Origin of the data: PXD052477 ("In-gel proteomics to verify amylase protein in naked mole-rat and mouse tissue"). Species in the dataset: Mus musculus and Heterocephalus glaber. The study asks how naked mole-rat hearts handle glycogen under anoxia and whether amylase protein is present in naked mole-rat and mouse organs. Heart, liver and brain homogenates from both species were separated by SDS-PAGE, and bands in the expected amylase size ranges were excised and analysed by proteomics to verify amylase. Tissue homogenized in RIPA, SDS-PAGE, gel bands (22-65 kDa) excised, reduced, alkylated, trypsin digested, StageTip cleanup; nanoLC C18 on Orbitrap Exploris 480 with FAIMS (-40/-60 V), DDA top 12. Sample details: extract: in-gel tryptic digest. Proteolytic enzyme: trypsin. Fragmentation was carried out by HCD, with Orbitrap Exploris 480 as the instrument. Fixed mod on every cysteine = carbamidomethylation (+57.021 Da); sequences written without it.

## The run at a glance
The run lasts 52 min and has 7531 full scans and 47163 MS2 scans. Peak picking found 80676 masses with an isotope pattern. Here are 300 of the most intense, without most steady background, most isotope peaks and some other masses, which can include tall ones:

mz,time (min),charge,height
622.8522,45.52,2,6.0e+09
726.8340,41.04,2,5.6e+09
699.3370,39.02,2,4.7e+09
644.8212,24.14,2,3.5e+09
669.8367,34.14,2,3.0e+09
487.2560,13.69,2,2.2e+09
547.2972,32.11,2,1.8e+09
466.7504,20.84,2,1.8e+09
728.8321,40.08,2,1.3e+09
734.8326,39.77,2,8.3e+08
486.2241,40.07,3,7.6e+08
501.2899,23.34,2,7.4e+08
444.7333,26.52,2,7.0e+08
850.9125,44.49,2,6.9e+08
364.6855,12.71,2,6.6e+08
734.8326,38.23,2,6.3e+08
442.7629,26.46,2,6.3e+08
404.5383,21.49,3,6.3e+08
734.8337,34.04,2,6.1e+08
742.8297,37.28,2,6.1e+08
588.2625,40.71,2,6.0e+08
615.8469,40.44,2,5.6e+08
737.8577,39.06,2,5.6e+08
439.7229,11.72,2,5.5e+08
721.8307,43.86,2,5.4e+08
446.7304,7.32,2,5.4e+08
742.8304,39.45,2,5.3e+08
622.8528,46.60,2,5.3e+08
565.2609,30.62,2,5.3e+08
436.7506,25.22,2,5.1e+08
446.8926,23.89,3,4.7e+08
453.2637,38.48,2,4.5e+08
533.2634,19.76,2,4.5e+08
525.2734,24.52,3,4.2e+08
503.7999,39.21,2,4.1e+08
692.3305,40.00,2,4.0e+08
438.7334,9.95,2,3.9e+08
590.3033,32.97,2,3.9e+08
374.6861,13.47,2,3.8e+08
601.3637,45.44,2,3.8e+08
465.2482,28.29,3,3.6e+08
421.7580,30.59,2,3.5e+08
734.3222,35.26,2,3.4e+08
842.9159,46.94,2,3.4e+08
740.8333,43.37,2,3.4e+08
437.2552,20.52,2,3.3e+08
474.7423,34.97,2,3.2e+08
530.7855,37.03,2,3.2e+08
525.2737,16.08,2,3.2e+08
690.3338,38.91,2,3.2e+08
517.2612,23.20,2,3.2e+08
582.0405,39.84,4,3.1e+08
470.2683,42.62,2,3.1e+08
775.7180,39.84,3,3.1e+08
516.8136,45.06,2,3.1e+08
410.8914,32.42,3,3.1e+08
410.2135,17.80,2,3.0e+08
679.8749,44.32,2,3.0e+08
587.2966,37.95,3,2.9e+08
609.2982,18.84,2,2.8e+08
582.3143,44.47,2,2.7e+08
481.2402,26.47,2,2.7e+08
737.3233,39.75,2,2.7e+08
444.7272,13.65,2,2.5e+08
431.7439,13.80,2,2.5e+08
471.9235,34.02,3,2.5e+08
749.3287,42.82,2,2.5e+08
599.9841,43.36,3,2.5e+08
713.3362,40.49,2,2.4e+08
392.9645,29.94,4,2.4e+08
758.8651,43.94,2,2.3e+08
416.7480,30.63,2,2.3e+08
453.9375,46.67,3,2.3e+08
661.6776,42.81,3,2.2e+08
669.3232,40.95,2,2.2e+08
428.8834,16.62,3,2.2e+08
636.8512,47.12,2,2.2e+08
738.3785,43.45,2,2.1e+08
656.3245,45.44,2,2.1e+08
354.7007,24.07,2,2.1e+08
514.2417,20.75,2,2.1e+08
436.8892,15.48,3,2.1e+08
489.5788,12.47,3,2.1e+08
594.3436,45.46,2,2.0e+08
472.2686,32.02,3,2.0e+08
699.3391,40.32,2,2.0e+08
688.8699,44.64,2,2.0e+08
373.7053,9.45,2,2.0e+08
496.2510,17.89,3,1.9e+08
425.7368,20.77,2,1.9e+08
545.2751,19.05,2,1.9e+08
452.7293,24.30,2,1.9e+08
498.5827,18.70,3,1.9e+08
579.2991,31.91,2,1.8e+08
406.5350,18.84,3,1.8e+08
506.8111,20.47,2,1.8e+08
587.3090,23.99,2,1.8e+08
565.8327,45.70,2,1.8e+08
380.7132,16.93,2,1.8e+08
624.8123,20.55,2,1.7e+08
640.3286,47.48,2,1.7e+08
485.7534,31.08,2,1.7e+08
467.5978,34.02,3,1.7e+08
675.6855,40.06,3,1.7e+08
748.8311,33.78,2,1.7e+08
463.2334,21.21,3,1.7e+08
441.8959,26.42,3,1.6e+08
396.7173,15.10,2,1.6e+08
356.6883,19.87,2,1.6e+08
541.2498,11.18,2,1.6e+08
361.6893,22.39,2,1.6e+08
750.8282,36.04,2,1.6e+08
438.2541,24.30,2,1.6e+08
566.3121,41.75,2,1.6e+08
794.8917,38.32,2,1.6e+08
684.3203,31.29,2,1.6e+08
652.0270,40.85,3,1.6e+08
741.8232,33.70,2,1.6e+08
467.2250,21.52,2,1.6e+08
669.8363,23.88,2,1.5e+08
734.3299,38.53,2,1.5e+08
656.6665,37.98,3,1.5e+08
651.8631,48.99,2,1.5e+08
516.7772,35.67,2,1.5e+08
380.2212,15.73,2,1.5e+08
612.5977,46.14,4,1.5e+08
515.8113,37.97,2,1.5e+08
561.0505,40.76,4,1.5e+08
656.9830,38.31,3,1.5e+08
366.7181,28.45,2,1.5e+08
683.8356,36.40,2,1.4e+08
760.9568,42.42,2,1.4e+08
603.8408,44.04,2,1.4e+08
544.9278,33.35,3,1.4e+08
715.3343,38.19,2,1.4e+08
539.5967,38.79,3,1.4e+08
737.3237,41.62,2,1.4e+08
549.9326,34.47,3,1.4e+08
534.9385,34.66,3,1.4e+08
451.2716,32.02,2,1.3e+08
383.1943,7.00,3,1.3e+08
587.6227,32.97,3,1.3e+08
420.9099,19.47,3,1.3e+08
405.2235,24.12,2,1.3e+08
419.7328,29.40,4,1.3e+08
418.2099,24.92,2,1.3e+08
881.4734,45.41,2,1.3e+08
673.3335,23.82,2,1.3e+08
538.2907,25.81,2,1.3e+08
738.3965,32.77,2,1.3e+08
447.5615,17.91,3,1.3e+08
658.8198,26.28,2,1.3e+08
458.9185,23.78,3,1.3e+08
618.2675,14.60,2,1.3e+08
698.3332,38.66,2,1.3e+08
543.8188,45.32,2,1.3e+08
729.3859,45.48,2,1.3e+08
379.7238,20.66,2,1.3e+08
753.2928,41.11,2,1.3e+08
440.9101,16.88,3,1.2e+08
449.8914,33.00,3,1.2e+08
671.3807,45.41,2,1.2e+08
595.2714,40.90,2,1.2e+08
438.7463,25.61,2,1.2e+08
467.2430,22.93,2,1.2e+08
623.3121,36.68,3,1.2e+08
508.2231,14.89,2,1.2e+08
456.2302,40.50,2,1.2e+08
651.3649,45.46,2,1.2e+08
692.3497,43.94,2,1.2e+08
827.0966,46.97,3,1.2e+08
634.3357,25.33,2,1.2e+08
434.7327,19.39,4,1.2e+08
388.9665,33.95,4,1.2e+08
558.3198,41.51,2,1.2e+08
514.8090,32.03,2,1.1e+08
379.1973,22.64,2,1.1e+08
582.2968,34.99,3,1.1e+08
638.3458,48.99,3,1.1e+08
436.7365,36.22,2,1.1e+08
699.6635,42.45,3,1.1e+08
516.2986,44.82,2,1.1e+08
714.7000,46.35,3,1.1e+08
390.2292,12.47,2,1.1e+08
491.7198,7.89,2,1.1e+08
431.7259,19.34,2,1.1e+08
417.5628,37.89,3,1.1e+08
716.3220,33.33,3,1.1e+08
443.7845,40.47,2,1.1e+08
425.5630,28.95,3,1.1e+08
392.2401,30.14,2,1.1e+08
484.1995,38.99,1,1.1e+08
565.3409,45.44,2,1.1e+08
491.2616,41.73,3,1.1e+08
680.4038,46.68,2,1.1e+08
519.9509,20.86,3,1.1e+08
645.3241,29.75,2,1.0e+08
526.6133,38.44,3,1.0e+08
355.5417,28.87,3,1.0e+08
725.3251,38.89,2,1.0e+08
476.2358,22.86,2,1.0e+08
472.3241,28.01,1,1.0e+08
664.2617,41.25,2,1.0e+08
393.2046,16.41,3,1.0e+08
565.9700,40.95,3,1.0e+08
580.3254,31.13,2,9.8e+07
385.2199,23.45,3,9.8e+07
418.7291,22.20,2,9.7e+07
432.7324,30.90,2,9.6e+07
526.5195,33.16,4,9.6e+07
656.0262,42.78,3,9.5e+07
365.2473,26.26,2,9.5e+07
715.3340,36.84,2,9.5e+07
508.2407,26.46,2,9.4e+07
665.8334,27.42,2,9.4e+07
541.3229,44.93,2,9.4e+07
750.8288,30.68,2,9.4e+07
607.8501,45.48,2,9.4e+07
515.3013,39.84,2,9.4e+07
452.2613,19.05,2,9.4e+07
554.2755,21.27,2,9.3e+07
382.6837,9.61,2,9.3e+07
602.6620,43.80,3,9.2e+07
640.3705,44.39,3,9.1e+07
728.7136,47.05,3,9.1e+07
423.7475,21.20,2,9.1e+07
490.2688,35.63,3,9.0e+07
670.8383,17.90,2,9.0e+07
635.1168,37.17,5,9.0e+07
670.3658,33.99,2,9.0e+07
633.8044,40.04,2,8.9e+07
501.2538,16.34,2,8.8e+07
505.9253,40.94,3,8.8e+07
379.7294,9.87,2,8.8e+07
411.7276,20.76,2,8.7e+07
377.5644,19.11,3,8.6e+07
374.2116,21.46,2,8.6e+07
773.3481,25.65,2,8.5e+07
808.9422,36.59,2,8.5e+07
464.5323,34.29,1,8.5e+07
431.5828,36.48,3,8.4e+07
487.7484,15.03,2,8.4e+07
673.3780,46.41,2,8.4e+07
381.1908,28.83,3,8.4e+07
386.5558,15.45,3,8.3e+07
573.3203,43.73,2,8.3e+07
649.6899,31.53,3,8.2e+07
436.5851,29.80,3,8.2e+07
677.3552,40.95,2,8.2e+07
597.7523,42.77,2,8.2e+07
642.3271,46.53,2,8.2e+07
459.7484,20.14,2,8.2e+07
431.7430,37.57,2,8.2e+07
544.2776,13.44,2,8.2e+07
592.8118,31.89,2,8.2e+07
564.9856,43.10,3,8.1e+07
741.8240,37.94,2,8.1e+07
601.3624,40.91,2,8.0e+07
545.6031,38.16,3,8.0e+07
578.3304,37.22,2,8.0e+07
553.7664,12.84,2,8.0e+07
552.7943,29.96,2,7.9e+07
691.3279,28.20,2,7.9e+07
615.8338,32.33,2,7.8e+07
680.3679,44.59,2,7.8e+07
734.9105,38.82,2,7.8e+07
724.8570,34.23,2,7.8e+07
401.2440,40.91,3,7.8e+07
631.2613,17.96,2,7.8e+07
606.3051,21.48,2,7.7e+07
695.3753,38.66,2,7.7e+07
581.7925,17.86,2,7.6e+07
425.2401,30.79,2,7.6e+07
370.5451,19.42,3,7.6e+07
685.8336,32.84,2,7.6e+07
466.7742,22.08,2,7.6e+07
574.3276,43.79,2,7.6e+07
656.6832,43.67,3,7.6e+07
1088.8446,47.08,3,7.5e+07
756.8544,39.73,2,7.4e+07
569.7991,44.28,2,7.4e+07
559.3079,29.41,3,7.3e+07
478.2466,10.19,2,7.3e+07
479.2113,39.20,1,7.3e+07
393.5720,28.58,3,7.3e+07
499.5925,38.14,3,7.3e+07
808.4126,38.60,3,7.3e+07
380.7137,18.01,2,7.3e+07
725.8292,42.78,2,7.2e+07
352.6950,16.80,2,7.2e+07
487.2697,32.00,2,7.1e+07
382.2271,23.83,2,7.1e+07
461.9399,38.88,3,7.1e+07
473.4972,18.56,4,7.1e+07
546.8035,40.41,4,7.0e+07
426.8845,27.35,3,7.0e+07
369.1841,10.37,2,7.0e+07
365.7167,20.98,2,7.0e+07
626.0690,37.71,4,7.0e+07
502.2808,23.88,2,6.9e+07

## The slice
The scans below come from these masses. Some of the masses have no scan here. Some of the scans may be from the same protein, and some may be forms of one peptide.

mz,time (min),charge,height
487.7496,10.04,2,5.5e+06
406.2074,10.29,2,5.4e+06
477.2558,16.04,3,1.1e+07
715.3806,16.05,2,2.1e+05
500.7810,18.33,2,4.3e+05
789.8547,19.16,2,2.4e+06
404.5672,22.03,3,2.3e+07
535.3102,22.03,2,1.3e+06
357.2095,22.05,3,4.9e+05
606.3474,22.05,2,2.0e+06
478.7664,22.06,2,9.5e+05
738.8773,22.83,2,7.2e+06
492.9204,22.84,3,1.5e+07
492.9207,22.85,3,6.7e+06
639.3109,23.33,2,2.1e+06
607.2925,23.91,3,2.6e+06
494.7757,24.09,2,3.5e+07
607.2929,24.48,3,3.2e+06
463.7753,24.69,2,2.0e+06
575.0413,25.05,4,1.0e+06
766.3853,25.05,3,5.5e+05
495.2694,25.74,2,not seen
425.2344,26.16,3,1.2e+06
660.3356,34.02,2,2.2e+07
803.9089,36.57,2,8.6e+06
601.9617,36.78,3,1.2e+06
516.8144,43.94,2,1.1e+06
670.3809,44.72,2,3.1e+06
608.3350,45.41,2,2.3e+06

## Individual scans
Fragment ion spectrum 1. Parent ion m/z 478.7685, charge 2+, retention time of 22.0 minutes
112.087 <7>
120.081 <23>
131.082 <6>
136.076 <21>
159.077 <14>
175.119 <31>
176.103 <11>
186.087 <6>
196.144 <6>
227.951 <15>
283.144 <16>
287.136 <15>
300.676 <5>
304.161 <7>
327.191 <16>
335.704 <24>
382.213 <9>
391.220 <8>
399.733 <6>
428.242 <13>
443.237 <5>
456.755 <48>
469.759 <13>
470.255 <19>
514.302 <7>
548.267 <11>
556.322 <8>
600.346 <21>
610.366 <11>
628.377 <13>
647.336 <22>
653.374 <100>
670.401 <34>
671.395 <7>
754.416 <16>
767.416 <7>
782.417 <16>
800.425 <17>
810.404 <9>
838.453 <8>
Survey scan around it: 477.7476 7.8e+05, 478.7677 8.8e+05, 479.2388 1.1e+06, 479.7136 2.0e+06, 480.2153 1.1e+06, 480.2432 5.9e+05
Call: TGQPLRER
Match probability: 98%
Fragment ions: y1 +R (175.119); y2 +E (304.161); y5 +PLR (670.401); y5²⁺ (335.704); y6²⁺ +Q (399.733); y7²⁺ +G (428.242); b2 +TG (159.077); b3 +Q (287.136); b6 +PLR (653.374); b6²⁺ (327.191); b7 +E (782.417); y3-NH3 (443.237); y4-NH3 (556.322); y6-NH3²⁺ (391.220); y7-NH3 (838.453); a2 (131.082); prec-H2O²⁺ (469.759); prec-NH3²⁺ (470.255); internal GQ (186.087); immonium R-NH3 (112.087)

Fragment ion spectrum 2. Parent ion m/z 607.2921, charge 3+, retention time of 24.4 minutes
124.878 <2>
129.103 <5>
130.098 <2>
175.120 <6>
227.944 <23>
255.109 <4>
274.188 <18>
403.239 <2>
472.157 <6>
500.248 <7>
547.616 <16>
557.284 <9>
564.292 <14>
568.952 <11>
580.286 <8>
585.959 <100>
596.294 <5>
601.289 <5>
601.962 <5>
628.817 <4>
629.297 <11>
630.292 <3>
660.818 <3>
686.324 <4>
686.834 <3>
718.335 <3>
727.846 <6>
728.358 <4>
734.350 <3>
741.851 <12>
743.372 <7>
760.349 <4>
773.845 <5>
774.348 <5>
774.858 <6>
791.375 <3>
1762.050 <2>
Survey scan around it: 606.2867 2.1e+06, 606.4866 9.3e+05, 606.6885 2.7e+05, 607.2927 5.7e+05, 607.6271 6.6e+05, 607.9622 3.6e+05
Call: DRLDEVREQM(ox)EEVR
Match probability: 99%
Fragment ions: y1 +R (175.120); y2 +V (274.188); y9²⁺ (596.294); y10²⁺ +E (660.818); y11²⁺ +D (718.335); y13³⁺ +RL (568.952); b4 (500.248); b5 +E (629.297); b6 +V (728.358); b12²⁺ (773.845); y6-CH4SO (743.372); y9-CH4SO²⁺ (564.292); y10-CH4SO²⁺ (628.817); b2-NH3 (255.109); prec-CH4SO³⁺ (585.959); prec-H2O³⁺ (601.289); b12²⁺ M+1 (774.348)

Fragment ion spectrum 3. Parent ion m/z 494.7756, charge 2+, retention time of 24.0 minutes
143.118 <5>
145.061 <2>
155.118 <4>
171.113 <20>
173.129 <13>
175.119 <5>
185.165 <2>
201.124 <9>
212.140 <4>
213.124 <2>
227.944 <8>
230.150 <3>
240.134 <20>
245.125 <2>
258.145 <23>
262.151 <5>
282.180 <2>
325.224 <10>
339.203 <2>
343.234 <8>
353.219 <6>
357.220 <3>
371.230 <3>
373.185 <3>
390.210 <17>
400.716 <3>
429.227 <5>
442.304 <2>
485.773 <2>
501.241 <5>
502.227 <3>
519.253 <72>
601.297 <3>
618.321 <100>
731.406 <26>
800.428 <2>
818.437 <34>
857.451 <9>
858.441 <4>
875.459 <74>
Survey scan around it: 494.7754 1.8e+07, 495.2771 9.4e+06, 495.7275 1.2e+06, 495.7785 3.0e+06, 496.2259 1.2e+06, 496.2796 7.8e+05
Call: LGSLVEQSR
Match probability: 99%
Fragment ions: y1 +R (175.119); y2 +S (262.151); y3 +Q (390.210); y4 +E (519.253); y5 +V (618.321); y6 +L (731.406); y7 +S (818.437); y8 +G (875.459); b2 +LG (171.113); b3 +S (258.145); b4 +L (371.230); y2-NH3 (245.125); y3-NH3 (373.185); y4-H2O (501.241); y4-NH3 (502.227); y5-NH3 (601.297); y7-H2O (800.428); y7-H2O²⁺ (400.716); y8-H2O (857.451); y8-H2O²⁺ (429.227); b3-H2O (240.134); b4-H2O (353.219); a2 (143.118); a3 (230.150); a4 (343.234); prec-H2O²⁺ (485.773); internal GS (145.061); internal SL-CO (173.129); internal SL (201.124)

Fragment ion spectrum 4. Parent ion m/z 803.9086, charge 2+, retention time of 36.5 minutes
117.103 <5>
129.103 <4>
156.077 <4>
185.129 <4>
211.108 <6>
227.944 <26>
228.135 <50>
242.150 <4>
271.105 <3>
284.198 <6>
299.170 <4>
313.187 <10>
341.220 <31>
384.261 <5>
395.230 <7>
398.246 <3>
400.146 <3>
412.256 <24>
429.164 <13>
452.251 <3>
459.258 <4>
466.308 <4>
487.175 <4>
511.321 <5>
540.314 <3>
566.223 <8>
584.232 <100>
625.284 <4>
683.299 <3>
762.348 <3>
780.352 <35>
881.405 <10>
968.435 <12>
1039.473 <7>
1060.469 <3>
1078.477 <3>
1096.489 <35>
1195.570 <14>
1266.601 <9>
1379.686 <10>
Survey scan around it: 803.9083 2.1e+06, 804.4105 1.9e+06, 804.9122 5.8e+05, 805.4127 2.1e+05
Call: VQLAVGASTPVPSEDH
Match probability: 99%
Fragment ions: y1 +H (156.077); y2 +D (271.105); y3 +E (400.146); y4 +S (487.175); y5 +P (584.232); y6 +V (683.299); y7 +P (780.352); y8 +T (881.405); y9 +S (968.435); y10 +A (1039.473); y11 +G (1096.489); y12 +V (1195.570); y13 +A (1266.601); y14 +L (1379.686); b2 +VQ (228.135); b3 +L (341.220); b4 +A (412.256); b5 +V (511.321); y5-H2O (566.223); y7-H2O (762.348); y11-H2O (1078.477); b2-NH3 (211.108); b4-NH3 (395.230); a4 (384.261); internal LA (185.129); internal QL (242.150); internal LAV (284.198); internal AVGA (299.170); internal QLA (313.187); internal PSED (429.164); internal PVPSED (625.284)

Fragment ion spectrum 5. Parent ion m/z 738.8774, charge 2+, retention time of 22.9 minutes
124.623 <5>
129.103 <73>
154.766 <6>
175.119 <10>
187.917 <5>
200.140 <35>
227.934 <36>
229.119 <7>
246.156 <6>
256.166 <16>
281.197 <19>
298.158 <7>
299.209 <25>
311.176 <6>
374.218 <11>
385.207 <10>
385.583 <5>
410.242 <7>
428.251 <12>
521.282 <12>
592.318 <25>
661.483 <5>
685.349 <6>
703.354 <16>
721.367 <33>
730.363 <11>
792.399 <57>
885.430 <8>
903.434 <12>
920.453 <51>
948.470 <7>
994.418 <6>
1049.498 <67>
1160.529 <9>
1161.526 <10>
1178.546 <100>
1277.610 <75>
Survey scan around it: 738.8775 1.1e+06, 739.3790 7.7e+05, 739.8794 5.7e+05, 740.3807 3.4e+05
Call: AKVEEQAEAFQAR
Match probability: 99%
Fragment ions: y1 +R (175.119); y2 +A (246.156); y3 +Q (374.218); y4 +F (521.282); y5 +A (592.318); y6 +E (721.367); y7 +A (792.399); y8 +Q (920.453); y9 +E (1049.498); y10 +E (1178.546); y11 +V (1277.610); y12²⁺ +K (703.354); b2 +AK (200.140); b3 +V (299.209); b4 +E (428.251); b6 +EQ (685.349); b8 +AE (885.430); y8-NH3 (903.434); y10-H2O (1160.529); y10-NH3 (1161.526); b3-H2O (281.197); b4-H2O (410.242); prec-NH3²⁺ (730.363); internal VE (229.119)

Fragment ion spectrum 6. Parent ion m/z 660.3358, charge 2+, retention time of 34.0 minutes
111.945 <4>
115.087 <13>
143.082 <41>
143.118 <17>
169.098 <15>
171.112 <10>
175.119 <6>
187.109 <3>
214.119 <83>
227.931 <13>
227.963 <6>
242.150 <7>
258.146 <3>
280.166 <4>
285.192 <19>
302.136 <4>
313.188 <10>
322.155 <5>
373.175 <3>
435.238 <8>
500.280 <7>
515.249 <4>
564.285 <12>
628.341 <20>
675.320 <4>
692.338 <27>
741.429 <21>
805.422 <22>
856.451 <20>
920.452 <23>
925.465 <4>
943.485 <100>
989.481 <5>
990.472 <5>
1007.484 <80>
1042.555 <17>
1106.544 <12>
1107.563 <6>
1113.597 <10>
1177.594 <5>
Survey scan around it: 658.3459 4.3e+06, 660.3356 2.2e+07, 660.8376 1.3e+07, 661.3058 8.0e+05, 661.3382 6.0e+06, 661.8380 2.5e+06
Call: AAAVSDIQELM(ox)R
Match probability: 99%
Fragment ions: y1 +R (175.119); y2 +M(ox) (322.155); y3 +L (435.238); y4 +E (564.285); y5 +Q (692.338); y6 +I (805.422); y7 +D (920.452); y8 +S (1007.484); y9 +V (1106.544); y10 +A (1177.594); b2 +AA (143.082); b3 +A (214.119); b4 +V (313.188); b6 +SD (515.249); y4-CH4SO (500.280); y5-CH4SO (628.341); y5-NH3 (675.320); y6-CH4SO (741.429); y7-CH4SO (856.451); y8-CH4SO (943.485); y8-H2O (989.481); y9-CH4SO (1042.555); y10-CH4SO (1113.597); a2 (115.087); a4 (285.192); internal AV-CO (143.118); internal VS-H2O (169.098); internal AV (171.112); internal VS (187.109); internal IQ (242.150); internal AVS (258.146); internal VSD (302.136); internal AVSD (373.175)

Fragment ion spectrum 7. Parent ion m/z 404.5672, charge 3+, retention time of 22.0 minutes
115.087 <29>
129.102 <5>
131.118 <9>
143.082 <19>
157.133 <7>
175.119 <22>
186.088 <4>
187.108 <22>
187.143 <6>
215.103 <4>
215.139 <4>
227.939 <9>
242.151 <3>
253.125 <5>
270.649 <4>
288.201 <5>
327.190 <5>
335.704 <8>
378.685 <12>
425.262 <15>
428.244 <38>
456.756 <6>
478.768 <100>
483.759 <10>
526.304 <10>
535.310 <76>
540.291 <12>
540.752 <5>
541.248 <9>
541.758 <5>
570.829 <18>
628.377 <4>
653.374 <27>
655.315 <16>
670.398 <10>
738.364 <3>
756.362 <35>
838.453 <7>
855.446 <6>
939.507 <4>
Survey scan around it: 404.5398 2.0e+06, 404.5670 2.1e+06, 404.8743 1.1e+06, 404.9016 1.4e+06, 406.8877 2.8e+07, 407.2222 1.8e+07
Relative to scan 1, this peptide measures about 255.16 Da heavier. Shared peaks include that scan's y1, y5, y5²⁺ and y7²⁺.
Call: AALTGQPLRER
Match probability: 99%
Fragment ions: y1 +R (175.119); y5 (670.398); y5²⁺ (335.704); y7²⁺ +GQ (428.244); y8²⁺ +T (478.768); y9²⁺ +L (535.310); y10²⁺ +A (570.829); b2 +AA (143.082); y5-NH3 (653.374); y5-NH3²⁺ (327.190); y7-NH3 (838.453); y8-NH3 (939.507); y9-H2O²⁺ (526.304); a2 (115.087); internal GQ (186.088); internal LT-CO (187.143); internal LT (215.139)
Likely interfering peptide: LQDVTDDHIR/3 at m/z 404.54, with b2 (242.151); y2 (288.201); y3 (425.262); y4 (540.291); y5 (655.315); y6 (756.362)

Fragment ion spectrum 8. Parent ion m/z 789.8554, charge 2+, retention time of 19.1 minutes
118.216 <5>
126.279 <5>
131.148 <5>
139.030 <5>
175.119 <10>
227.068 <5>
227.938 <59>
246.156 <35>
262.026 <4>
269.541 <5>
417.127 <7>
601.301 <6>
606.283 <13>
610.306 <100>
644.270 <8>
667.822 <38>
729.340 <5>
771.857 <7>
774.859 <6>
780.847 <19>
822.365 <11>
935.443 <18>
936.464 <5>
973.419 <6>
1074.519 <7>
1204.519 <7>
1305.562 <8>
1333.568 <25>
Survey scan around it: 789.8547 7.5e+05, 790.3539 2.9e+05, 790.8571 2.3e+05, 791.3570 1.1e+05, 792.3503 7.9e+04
Call: (ac)-SDDGARLSEGSSEAR
Match probability: 99%
Fragment ions: y1 +R (175.119); y2 +A (246.156); y6 (606.283); y8 +SE (822.365); y9 +L (935.443); y12²⁺ +GAR (610.306); y13²⁺ +D (667.822); b4 (417.127); b6 +AR (644.270); b9 +LSE (973.419); b12 +GSS (1204.519); b13 +E (1333.568); y10-NH3 (1074.519); y12-H2O²⁺ (601.301); b2-H2O (227.068); a13 (1305.562); prec-H2O²⁺ (780.847)

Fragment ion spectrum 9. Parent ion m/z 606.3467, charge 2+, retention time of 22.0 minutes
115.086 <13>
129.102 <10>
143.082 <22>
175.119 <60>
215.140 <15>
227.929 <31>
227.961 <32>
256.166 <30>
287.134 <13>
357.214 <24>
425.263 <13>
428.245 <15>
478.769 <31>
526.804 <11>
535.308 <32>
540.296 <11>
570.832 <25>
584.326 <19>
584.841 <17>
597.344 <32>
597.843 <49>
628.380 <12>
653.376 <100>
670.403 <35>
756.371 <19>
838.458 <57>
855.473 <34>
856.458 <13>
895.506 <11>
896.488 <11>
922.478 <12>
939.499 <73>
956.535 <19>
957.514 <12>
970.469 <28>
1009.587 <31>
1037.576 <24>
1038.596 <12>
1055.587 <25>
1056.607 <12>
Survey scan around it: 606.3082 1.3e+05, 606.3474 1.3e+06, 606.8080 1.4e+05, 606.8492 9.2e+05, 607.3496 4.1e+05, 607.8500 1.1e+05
The same neutral mass as scan 7, at another charge and at about the same time. Recurring here: scan 7's b2, y1, y5, y7²⁺, y8²⁺, y9²⁺ and y10²⁺.
Call: AALTGQPLRER
Match probability: 99%
Fragment ions: y1 +R (175.119); y5 (670.403); y7 +GQ (855.473); y7²⁺ (428.245); y8 +T (956.535); y8²⁺ (478.769); y9²⁺ +L (535.308); y10²⁺ +A (570.832); b2 +AA (143.082); b3 +L (256.166); b4 +T (357.214); b10 (1037.576); y2-NH3 (287.134); y5-NH3 (653.376); y7-NH3 (838.458); y8-NH3 (939.499); y9-NH3²⁺ (526.804); a2 (115.086); a10 (1009.587); prec-H2O²⁺ (597.344); prec-NH3²⁺ (597.843); internal LT (215.140)

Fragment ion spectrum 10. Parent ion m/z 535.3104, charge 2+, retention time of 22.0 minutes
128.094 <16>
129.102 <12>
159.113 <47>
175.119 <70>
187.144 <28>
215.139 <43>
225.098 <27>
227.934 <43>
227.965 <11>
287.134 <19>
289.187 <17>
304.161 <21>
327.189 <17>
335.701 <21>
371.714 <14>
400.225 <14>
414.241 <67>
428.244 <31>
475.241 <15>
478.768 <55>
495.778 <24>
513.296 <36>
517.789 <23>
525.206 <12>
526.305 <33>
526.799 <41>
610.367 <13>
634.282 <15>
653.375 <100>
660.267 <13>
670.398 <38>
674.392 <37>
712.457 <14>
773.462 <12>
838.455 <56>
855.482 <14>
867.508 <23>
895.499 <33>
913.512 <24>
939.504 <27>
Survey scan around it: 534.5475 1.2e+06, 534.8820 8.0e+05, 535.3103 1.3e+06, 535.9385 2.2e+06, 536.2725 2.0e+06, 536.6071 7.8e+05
Against scan 1, the neutral mass is about 113.08 Da heavier. The peaks in common include that scan's y1, y2, y5, y5²⁺ and y7²⁺. Shifted by that mass: that scan's b3 to 400.225 (b4 here), b7 to 895.499 (b8 here).
Call: LTGQPLRER
Match probability: 99%
Fragment ions: y1 +R (175.119); y2 +E (304.161); y5 +PLR (670.398); y5²⁺ (335.701); y7 +GQ (855.482); y7²⁺ (428.244); y8²⁺ +T (478.768); b2 +LT (215.139); b4 +GQ (400.225); b8 (895.499); y2-NH3 (287.134); y5-NH3 (653.375); y5-NH3²⁺ (327.189); y7-NH3 (838.455); y8-NH3 (939.504); a2 (187.144); a8 (867.508); prec-H2O²⁺ (526.305); prec-NH3²⁺ (526.799)

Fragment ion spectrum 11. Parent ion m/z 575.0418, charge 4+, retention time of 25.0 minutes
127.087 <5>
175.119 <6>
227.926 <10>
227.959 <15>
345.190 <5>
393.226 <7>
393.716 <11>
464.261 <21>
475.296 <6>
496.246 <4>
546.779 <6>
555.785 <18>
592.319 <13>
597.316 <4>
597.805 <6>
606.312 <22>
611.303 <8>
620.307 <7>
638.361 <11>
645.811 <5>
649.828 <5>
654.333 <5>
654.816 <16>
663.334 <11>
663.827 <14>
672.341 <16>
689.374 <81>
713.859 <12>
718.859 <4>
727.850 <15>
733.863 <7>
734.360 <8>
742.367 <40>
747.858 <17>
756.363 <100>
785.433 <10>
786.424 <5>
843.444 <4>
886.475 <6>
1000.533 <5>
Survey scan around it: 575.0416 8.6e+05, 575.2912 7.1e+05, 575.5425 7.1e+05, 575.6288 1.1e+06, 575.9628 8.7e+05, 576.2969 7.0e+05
Call: EALSRRPGQDESQGPPQAFAR
Match probability: 99%
Fragment ions: y1 +R (175.119); y3 +FA (393.226); y4 +A (464.261); y5 +Q (592.319); y6 +P (689.374); y6²⁺ (345.190); y7 +P (786.424); y7²⁺ (393.716); y8 +G (843.444); b10²⁺ (555.785); b11²⁺ +E (620.307); b12²⁺ +S (663.827); b13²⁺ +Q (727.850); b14²⁺ +G (756.363); y6-NH3 (672.341); b10-H2O²⁺ (546.779); b11-H2O²⁺ (611.303); b12-H2O²⁺ (654.816); b14-NH3²⁺ (747.858)

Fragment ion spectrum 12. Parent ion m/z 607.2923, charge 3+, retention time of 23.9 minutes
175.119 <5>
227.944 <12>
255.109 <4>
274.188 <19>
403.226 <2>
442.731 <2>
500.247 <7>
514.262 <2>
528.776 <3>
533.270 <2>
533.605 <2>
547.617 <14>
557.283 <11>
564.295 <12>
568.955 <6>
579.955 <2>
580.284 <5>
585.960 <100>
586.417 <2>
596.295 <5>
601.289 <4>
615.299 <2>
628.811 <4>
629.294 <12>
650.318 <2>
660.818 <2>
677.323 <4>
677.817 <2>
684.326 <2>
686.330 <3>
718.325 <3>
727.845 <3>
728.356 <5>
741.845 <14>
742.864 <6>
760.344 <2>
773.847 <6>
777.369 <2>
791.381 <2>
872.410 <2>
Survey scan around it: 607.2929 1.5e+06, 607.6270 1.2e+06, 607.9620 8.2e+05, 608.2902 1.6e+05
The same precursor as scan 2. The peaks in common include scan 2's b6, b12²⁺, y1, y2, y9²⁺, y10²⁺, y11²⁺ and y13³⁺.
Call: DRLDEVREQM(ox)EEVR
Match probability: 99%
Fragment ions: y1 +R (175.119); y2 +V (274.188); y3 +E (403.226); y9²⁺ (596.295); y10²⁺ +E (660.818); y11²⁺ +D (718.325); y13³⁺ +RL (568.955); b4 (500.247); b5 +E (629.294); b6 +V (728.356); b7²⁺ +R (442.731); b12²⁺ (773.847); y4-H2O (514.262); y7-CH4SO (872.410); y9-CH4SO²⁺ (564.295); y11-CH4SO²⁺ (686.330); b2-NH3 (255.109); prec-CH4SO³⁺ (585.960); prec-H2O³⁺ (601.289)

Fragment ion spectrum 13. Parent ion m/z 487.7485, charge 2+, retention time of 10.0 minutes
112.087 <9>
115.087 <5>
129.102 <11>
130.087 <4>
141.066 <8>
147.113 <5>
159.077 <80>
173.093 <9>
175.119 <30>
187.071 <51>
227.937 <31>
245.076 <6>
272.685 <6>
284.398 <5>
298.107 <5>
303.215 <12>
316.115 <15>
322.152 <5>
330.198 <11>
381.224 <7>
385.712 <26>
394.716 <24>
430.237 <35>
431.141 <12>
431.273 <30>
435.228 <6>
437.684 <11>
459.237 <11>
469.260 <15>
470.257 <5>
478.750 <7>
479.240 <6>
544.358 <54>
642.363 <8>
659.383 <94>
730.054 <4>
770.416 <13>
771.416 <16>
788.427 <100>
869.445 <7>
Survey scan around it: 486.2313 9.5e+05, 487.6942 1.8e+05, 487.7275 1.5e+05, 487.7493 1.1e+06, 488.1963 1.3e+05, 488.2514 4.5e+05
Call: DAEDLQKR
Match probability: 99%
Fragment ions: y1 +R (175.119); y2 +K (303.215); y3 +Q (431.273); y4 +L (544.358); y4²⁺ (272.685); y5 +D (659.383); y5²⁺ (330.198); y6 +E (788.427); y6²⁺ (394.716); y7²⁺ +A (430.237); b2 +DA (187.071); b3 +E (316.115); b4 +D (431.141); y5-NH3 (642.363); y6-H2O (770.416); y6-H2O²⁺ (385.712); b3-H2O (298.107); a2 (159.077); prec-H2O²⁺ (478.750); prec-NH3²⁺ (479.240); internal ED (245.076); immonium R-NH3 (112.087)

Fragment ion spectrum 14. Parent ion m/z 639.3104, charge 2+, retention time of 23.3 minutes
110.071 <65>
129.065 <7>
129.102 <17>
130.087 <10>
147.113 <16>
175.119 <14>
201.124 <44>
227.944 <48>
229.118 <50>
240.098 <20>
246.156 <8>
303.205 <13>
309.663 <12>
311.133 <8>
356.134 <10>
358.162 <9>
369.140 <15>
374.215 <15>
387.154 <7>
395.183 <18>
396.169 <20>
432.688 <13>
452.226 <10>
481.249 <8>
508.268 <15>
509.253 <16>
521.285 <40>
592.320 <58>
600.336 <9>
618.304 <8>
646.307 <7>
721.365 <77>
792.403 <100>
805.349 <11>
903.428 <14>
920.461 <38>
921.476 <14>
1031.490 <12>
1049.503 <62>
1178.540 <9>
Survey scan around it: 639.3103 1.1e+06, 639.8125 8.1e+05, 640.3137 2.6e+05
Relative to scan 5, the neutral mass is about 199.13 Da lighter. The peaks in common include scan 5's y3, y4, y5, y6, y7, y8, y9 and y10. Shifted by that mass: scan 5's b4 to 229.118 (b2 here).
Call: VEEQAEAFQAR
Match probability: 99%
Fragment ions: y1 +R (175.119); y2 +A (246.156); y3 +Q (374.215); y4 +F (521.285); y5 +A (592.320); y6 +E (721.365); y7 +A (792.403); y8 +Q (920.461); y9 +E (1049.503); y10 +E (1178.540); b2 +VE (229.118); b3 +E (358.162); y8-NH3 (903.428); y8-NH3²⁺ (452.226); y9-H2O (1031.490); a2 (201.124); internal EEQ-H2O (369.140); internal EEQ (387.154)

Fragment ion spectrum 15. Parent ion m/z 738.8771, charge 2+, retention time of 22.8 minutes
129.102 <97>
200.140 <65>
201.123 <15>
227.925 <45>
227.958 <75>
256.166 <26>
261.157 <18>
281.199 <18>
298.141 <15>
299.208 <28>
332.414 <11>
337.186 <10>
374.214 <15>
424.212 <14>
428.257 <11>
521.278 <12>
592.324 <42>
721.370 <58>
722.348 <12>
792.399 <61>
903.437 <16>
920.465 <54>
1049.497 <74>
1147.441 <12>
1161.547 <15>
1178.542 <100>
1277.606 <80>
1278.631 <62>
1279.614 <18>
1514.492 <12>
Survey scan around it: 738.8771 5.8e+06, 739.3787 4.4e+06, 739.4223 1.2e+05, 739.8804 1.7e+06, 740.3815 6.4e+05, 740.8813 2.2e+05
Same precursor as scan 5 and at about the same time. The peaks in common include scan 5's y4, y5, y6, y7, y8, y9, y10 and y11.
Call: AKVEEQAEAFQAR
Match probability: 99%
Fragment ions: y3 +QAR (374.214); y4 +F (521.278); y5 +A (592.324); y6 +E (721.370); y7 +A (792.399); y8 +Q (920.465); y9 +E (1049.497); y10 +E (1178.542); y11 +V (1277.606); b2 +AK (200.140); b3 +V (299.208); b4 +E (428.257); y8-NH3 (903.437); b3-H2O (281.199)

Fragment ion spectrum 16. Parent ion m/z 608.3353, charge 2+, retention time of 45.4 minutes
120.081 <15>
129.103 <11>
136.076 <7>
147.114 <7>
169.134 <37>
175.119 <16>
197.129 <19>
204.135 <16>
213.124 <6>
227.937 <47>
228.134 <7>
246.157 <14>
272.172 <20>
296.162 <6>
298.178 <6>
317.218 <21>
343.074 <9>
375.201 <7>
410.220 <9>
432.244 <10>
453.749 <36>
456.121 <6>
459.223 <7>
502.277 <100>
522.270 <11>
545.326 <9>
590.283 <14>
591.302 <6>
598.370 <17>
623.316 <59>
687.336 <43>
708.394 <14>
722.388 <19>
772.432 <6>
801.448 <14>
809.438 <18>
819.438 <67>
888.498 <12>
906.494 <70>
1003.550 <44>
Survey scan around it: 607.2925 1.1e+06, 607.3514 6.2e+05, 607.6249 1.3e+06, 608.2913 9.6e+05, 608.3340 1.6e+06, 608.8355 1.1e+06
Call: (ac)-AVPPTYIDLGK
Match probability: 99%
Fragment ions: y1 +K (147.114); y2 +G (204.135); y3 +L (317.218); y4 +D (432.244); y5 +I (545.326); y6 +Y (708.394); y7 +T (809.438); y8 +P (906.494); y8²⁺ (453.749); y9 +P (1003.550); y9²⁺ (502.277); b2 +(ac)-AV (213.124); y1-H2O (129.103); y8-H2O (888.498); internal VP-CO (169.134); internal VP (197.129); internal PPT (296.162); internal PPTY (459.223); internal PTYID (590.283); internal PPTYID (687.336); immonium Y (136.076)

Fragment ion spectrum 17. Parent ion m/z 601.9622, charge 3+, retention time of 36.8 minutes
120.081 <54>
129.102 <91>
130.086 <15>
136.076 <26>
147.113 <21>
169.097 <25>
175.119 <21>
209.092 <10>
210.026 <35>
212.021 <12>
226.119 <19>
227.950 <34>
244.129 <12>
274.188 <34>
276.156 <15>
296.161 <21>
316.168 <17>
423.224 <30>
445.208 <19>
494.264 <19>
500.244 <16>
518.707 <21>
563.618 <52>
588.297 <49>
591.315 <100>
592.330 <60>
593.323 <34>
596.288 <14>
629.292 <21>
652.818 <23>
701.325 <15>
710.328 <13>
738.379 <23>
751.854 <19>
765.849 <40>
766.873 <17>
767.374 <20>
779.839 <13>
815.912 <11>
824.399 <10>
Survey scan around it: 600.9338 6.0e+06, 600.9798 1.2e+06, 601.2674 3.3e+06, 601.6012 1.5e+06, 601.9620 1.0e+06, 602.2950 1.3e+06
Compared with scan 2, this peptide measures about 15.99 Da lighter. Recurring here: that scan's b4, b5, y1 and y2. Shifted by that mass, divided by the ion's charge: that scan's b12²⁺ to 765.849, y9²⁺ to 588.297, y10²⁺ to 652.818, y11²⁺ to 710.328, y13³⁺ to 563.618.
Call: DRLDEVREQMEEVR
Match probability: 99%
Fragment ions: y1 +R (175.119); y2 +V (274.188); y9²⁺ (588.297); y10²⁺ +E (652.818); y11²⁺ +D (710.328); y12²⁺ +L (766.873); y13³⁺ +R (563.618); b4 (500.244); b5 +E (629.292); b11²⁺ (701.325); b12²⁺ +E (765.849); prec-NH3³⁺ (596.288); y12²⁺ M+1 (767.374)

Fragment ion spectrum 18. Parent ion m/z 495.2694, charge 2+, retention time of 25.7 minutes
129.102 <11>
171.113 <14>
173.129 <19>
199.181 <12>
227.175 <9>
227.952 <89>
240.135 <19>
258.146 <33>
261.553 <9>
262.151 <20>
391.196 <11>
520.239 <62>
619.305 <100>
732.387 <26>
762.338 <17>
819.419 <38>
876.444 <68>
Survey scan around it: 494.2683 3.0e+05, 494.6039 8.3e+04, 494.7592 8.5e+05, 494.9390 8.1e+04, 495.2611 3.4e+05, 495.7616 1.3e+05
Relative to scan 3, the neutral mass is about 0.99 Da heavier. The peaks in common include that scan's b2, b3 and y2. Moved by the same mass: scan 3's y3 to 391.196, y4 to 520.239, y5 to 619.305, y6 to 732.387, y7 to 819.419.
Call: LGSLVEQ(deam)SR
Match probability: 99%
Fragment ions: y2 +SR (262.151); y3 +Q(deam) (391.196); y4 +E (520.239); y5 +V (619.305); y6 +L (732.387); y7 +S (819.419); y8 +G (876.444); b2 +LG (171.113); b3 +S (258.146); b3-H2O (240.135)

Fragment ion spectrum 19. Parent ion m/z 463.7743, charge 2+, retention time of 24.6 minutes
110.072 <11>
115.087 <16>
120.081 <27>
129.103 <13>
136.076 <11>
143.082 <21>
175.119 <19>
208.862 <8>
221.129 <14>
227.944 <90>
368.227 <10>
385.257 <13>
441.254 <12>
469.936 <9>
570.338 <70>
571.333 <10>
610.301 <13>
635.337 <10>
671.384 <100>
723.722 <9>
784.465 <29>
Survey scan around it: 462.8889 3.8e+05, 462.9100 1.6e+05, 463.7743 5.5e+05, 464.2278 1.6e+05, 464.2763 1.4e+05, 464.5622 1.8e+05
Relative to scan 9, the neutral mass is about 285.14 Da lighter. Shared peaks include that scan's b2 and y1. Shifted by that mass: scan 9's y5 to 385.257 (y3 here), y7 to 570.338 (y5 here), y8 to 671.384 (y6 here).
Call: AALTGQPLR
Match probability: 99%
Fragment ions: y1 +R (175.119); y3 +PL (385.257); y5 +GQ (570.338); y6 +T (671.384); y7 +L (784.465); b2 +AA (143.082); y3-NH3 (368.227); a2 (115.087)

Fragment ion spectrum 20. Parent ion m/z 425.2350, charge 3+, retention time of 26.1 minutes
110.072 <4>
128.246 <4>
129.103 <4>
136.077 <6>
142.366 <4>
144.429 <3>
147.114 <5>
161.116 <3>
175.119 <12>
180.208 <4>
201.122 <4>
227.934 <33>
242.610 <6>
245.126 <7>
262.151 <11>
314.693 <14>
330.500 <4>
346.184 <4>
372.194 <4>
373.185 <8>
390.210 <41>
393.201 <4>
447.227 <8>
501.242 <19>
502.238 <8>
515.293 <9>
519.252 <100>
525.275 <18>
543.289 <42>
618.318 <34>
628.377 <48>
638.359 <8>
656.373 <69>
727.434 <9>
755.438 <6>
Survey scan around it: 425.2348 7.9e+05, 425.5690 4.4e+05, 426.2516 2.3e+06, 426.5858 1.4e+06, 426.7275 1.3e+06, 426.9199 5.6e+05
Relative to scan 3, this peptide measures about 285.15 Da heavier. The peaks in common include that scan's y1, y2, y3, y4 and y5. Moved by the same mass: that scan's b3 to 543.289 (b5 here), b4 to 656.373 (b6 here).
Call: ERLGSLVEQSR
Match probability: 98%
Fragment ions: y1 +R (175.119); y2 +S (262.151); y3 +Q (390.210); y4 +E (519.252); y5 +V (618.318); b5 (543.289); b6 +L (656.373); b7 +V (755.438); y2-NH3 (245.126); y3-NH3 (373.185); y4-H2O (501.242); b5-H2O (525.275); b6-H2O (638.359); a5 (515.293); a6 (628.377); internal SL (201.122)

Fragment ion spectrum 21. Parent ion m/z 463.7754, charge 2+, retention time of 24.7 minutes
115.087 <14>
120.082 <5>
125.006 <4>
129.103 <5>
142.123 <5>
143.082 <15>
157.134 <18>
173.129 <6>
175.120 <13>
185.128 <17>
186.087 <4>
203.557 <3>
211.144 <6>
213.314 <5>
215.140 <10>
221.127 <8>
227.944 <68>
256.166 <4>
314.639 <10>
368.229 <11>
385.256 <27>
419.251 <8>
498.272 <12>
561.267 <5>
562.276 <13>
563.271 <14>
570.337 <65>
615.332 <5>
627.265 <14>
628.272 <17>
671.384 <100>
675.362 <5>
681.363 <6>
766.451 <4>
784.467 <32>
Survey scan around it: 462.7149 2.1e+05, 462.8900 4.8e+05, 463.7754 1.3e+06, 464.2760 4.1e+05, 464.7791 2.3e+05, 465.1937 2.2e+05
Same precursor as scan 19 and at about the same time. Recurring here: scan 19's b2, y1, y3, y5, y6 and y7.
Call: AALTGQPLR
Match probability: 99%
Fragment ions: y1 +R (175.120); y3 +PL (385.256); y5 +GQ (570.337); y6 +T (671.384); y7 +L (784.467); b2 +AA (143.082); b3 +L (256.166); y3-NH3 (368.229); y7-H2O (766.451); y8-H2O²⁺ (419.251); a2 (115.087); internal AL-CO (157.134); internal AL (185.128); internal GQ (186.087); internal PL (211.144); internal LT (215.140)

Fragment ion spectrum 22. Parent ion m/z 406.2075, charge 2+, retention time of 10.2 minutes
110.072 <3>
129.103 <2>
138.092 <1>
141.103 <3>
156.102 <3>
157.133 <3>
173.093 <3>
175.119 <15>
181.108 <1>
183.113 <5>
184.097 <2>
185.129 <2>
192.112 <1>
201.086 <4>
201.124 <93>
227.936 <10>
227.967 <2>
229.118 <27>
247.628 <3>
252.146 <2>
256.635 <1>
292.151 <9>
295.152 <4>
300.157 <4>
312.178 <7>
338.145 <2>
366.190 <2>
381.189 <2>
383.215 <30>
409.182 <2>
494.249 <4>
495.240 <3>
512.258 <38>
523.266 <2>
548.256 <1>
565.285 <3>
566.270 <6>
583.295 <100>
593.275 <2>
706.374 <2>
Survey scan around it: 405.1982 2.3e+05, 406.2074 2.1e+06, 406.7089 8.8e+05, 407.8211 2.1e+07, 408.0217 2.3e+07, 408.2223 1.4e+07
Call: DLAEAHR
Match probability: 99%
Fragment ions: y1 +R (175.119); y2 +H (312.178); y3 +A (383.215); y4 +E (512.258); y4²⁺ (256.635); y5 +A (583.295); y5²⁺ (292.151); b2 +DL (229.118); b3 +A (300.157); y2-NH3 (295.152); y3-NH3 (366.190); y4-H2O (494.249); y4-H2O²⁺ (247.628); y5-H2O (565.285); y5-NH3 (566.270); a2 (201.124); internal LA-CO (157.133); internal AE-CO (173.093); internal LA (185.129); internal AE (201.086); internal EAH (338.145); internal AEAH (409.182); immonium H (110.072)

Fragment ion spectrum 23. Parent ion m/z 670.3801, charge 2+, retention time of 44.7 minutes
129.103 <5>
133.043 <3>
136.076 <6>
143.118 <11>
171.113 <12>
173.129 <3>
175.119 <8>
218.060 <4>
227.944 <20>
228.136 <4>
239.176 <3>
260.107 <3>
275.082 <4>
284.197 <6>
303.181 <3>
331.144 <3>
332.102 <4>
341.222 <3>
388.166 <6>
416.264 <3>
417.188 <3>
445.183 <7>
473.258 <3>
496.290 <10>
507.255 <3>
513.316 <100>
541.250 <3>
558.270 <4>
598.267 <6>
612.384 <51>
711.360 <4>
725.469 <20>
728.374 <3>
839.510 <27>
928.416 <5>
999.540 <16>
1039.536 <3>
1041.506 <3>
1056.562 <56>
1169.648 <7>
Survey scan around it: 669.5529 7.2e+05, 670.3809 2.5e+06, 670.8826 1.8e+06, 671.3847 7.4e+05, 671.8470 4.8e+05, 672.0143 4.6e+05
Call: GLLGCNIVPLQR
Match probability: 99%
Fragment ions: y1 +R (175.119); y2 +Q (303.181); y3 +L (416.264); y4 +P (513.316); y5 +V (612.384); y6 +I (725.469); y7 +N (839.510); y8 +C (999.540); y9 +G (1056.562); y10 +L (1169.648); b2 +GL (171.113); b3 +L (284.197); b4 +G (341.222); b7 +CNI (728.374); y4-NH3 (496.290); y9-NH3 (1039.536); b6-NH3 (598.267); a2 (143.118); internal GC (218.060); internal NI (228.136); internal CN (275.082); internal LGC (331.144); internal GCN (332.102); internal CNI (388.166); immonium C(cam) (133.043)

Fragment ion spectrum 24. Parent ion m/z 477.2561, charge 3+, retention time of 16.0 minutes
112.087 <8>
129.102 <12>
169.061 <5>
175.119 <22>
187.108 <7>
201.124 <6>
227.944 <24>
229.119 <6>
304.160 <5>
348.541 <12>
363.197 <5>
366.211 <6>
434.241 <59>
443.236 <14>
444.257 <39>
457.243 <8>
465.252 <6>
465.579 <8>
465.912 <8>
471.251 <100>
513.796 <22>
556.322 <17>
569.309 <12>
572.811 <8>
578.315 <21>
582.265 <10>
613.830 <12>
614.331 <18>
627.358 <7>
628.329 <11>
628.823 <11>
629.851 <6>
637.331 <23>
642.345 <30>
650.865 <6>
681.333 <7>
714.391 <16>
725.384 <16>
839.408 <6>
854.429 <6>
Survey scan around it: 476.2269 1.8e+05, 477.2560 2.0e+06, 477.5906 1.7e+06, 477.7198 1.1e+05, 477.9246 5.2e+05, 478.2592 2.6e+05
Call: EGAERGVSAIRER
Match probability: 90%
Fragment ions: y1 +R (175.119); y2 +E (304.160); y6²⁺ (366.211); y8²⁺ +GV (444.257); y12²⁺ (650.865); y12³⁺ (434.241); b12²⁺ (628.329); y3-NH3 (443.236); y4-NH3 (556.322); y5-NH3 (627.358); y6-NH3 (714.391); y9-NH3²⁺ (513.796); y10-NH3²⁺ (578.315); y11-NH3²⁺ (613.830); y12-NH3²⁺ (642.345); b2-H2O (169.061); b6-H2O (582.265); b7-H2O (681.333); b9-H2O (839.408); prec-H2O³⁺ (471.251); internal VS (187.108); immonium R-NH3 (112.087); y11-NH3²⁺ M+1 (614.331)

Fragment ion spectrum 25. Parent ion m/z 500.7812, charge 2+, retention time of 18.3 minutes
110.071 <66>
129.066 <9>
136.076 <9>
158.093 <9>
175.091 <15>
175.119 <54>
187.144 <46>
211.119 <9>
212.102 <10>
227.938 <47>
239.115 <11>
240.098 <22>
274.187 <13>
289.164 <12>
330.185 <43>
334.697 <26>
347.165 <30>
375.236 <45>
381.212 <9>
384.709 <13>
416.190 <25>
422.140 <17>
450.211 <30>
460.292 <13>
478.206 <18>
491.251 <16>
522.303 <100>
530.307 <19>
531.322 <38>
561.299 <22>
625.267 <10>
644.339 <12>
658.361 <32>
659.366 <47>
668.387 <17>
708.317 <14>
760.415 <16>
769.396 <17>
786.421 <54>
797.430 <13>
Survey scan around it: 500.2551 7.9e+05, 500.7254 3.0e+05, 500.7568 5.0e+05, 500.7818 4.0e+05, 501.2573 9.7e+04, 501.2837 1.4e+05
Call: TLQQQINR
Match probability: 98%
Fragment ions: y1 +R (175.119); y2 +N (289.164); y4 +QI (530.307); y5 +Q (658.361); y6 +Q (786.421); y1-NH3 (158.093); y6-NH3 (769.396); a2 (187.144)

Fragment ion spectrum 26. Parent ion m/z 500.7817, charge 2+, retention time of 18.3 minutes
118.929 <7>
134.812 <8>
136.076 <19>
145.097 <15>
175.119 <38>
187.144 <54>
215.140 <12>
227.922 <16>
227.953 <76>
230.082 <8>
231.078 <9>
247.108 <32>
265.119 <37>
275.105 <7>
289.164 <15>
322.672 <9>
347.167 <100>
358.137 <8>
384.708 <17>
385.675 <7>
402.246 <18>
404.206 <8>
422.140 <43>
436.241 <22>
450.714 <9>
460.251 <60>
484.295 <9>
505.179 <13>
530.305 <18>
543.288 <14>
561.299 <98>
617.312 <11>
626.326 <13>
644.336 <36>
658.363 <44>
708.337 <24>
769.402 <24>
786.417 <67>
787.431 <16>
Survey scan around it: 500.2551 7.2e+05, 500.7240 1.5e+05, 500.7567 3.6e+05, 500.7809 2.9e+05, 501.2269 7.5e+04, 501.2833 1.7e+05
Same precursor as scan 25 and at about the same time. The peaks in common include that scan's y1, y2, y4, y5 and y6.
Call: TLQQQINR
Match probability: 99%
Fragment ions: y1 +R (175.119); y2 +N (289.164); y3 +I (402.246); y4 +Q (530.305); y5 +Q (658.363); y6 +Q (786.417); b2 +TL (215.140); y6-NH3 (769.402); a2 (187.144)

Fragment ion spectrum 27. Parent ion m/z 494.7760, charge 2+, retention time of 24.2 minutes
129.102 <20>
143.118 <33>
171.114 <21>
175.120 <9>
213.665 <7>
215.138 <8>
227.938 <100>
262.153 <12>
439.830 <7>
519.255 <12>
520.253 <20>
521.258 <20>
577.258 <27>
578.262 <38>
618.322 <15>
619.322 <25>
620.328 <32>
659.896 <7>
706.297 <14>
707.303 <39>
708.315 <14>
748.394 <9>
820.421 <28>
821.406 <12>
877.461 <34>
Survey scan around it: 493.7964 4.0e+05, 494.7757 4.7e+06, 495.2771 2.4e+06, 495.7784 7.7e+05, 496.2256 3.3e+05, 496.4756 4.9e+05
Same precursor as scan 3 and at about the same time. The peaks in common include scan 3's b2, y1, y2, y4 and y5.
Call: LGSLVEQSR
Match probability: 99%
Fragment ions: y1 +R (175.120); y2 +S (262.153); y4 +EQ (519.255); y5 +V (618.322); b2 +LG (171.114); a2 (143.118)

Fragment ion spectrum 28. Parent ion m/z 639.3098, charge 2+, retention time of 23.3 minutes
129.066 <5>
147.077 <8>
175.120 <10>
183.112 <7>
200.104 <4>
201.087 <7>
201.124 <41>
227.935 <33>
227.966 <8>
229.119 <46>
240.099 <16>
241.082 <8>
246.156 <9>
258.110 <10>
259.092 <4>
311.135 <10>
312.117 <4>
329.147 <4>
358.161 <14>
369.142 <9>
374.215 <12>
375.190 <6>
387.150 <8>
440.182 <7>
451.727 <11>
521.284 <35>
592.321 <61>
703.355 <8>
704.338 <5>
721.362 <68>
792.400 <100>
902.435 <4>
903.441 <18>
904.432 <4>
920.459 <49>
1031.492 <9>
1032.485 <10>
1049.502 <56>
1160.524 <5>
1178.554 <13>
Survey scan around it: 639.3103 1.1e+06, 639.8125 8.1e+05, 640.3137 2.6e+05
Same precursor as scan 14 and at about the same time. The peaks in common include that scan's y3, y4, y5, y6, y7, y8, y9 and y10.
Call: VEEQAEAFQAR
Match probability: 99%
Fragment ions: y1 +R (175.120); y2 +A (246.156); y3 +Q (374.215); y4 +F (521.284); y5 +A (592.321); y6 +E (721.362); y7 +A (792.400); y8 +Q (920.459); y9 +E (1049.502); y10 +E (1178.554); b2 +VE (229.119); b3 +E (358.161); y6-H2O (703.355); y6-NH3 (704.338); y8-NH3 (903.441); y8-H2O²⁺ (451.727); y9-H2O (1031.492); y9-NH3 (1032.485); y10-H2O (1160.524); a2 (201.124); internal QA (200.104); internal AE (201.087); internal EQ-H2O (240.099); internal EE-H2O (241.082); internal EQ (258.110); internal EE (259.092); internal EQA-H2O (311.135); internal EQA (329.147); internal EEQ-H2O (369.142); internal EEQ (387.150)

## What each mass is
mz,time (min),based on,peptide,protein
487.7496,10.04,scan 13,DAEDLQKR,APOE
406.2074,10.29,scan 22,DLAEAHR,PSMD9
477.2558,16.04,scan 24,EGAERGVSAIRER,APOE
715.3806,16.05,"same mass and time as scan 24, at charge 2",EGAERGVSAIRER,APOE
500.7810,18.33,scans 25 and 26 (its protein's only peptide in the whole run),TLQQQINR,Tamm41 (rests on one peptide)
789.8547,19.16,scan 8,(ac)-SDDGARLSEGSSEAR,PSMD9
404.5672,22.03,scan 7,AALTGQPLRER,APOE
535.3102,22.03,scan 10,LTGQPLRER,APOE
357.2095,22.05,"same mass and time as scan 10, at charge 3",LTGQPLRER,APOE
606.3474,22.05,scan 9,AALTGQPLRER,APOE
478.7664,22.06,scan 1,TGQPLRER,APOE
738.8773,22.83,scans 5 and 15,AKVEEQAEAFQAR,APOE
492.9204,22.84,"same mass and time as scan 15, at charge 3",AKVEEQAEAFQAR,APOE
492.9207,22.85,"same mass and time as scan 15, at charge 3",AKVEEQAEAFQAR,APOE
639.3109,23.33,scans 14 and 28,VEEQAEAFQAR,APOE
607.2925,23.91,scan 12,DRLDEVREQM(ox)EEVR,APOE
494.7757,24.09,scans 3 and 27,LGSLVEQSR,APOE
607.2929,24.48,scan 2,DRLDEVREQM(ox)EEVR,APOE
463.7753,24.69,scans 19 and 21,AALTGQPLR,APOE
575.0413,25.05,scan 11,EALSRRPGQDESQGPPQAFAR,PSMD9
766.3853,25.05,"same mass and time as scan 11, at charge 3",EALSRRPGQDESQGPPQAFAR,PSMD9
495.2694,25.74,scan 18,LGSLVEQ(deam)SR,APOE
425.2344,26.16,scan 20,ERLGSLVEQSR,APOE
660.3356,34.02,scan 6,AAAVSDIQELM(ox)R,PSMD9
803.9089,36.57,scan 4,VQLAVGASTPVPSEDH,APOE
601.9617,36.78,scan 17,DRLDEVREQMEEVR,APOE
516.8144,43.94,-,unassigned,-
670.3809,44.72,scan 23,GLLGCNIVPLQR,PSMD9
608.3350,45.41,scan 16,(ac)-AVPPTYIDLGK,Vdac1

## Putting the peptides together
- Scans 1, 2, 3, 4, 5, 7, 9, 10, 12, 13, 14, 15, 17, 18, 19, 20, 21, 24, 27 and 28: 12 peptides of Apolipoprotein E (APOE, G5CBM7, Heterocephalus glaber). These scans cover residues 163-170, 180-201, 204-214, 235-261 and 284-299 of its 299 residues.
- Scans 6, 8, 11, 22 and 23: 5 peptides of 26S proteasome non-ATPase regulatory subunit 9 (PSMD9, A0A0N8ESJ4, Heterocephalus glaber). These scans cover residues 36-62, 145-172 and 246-257 of its 257 residues.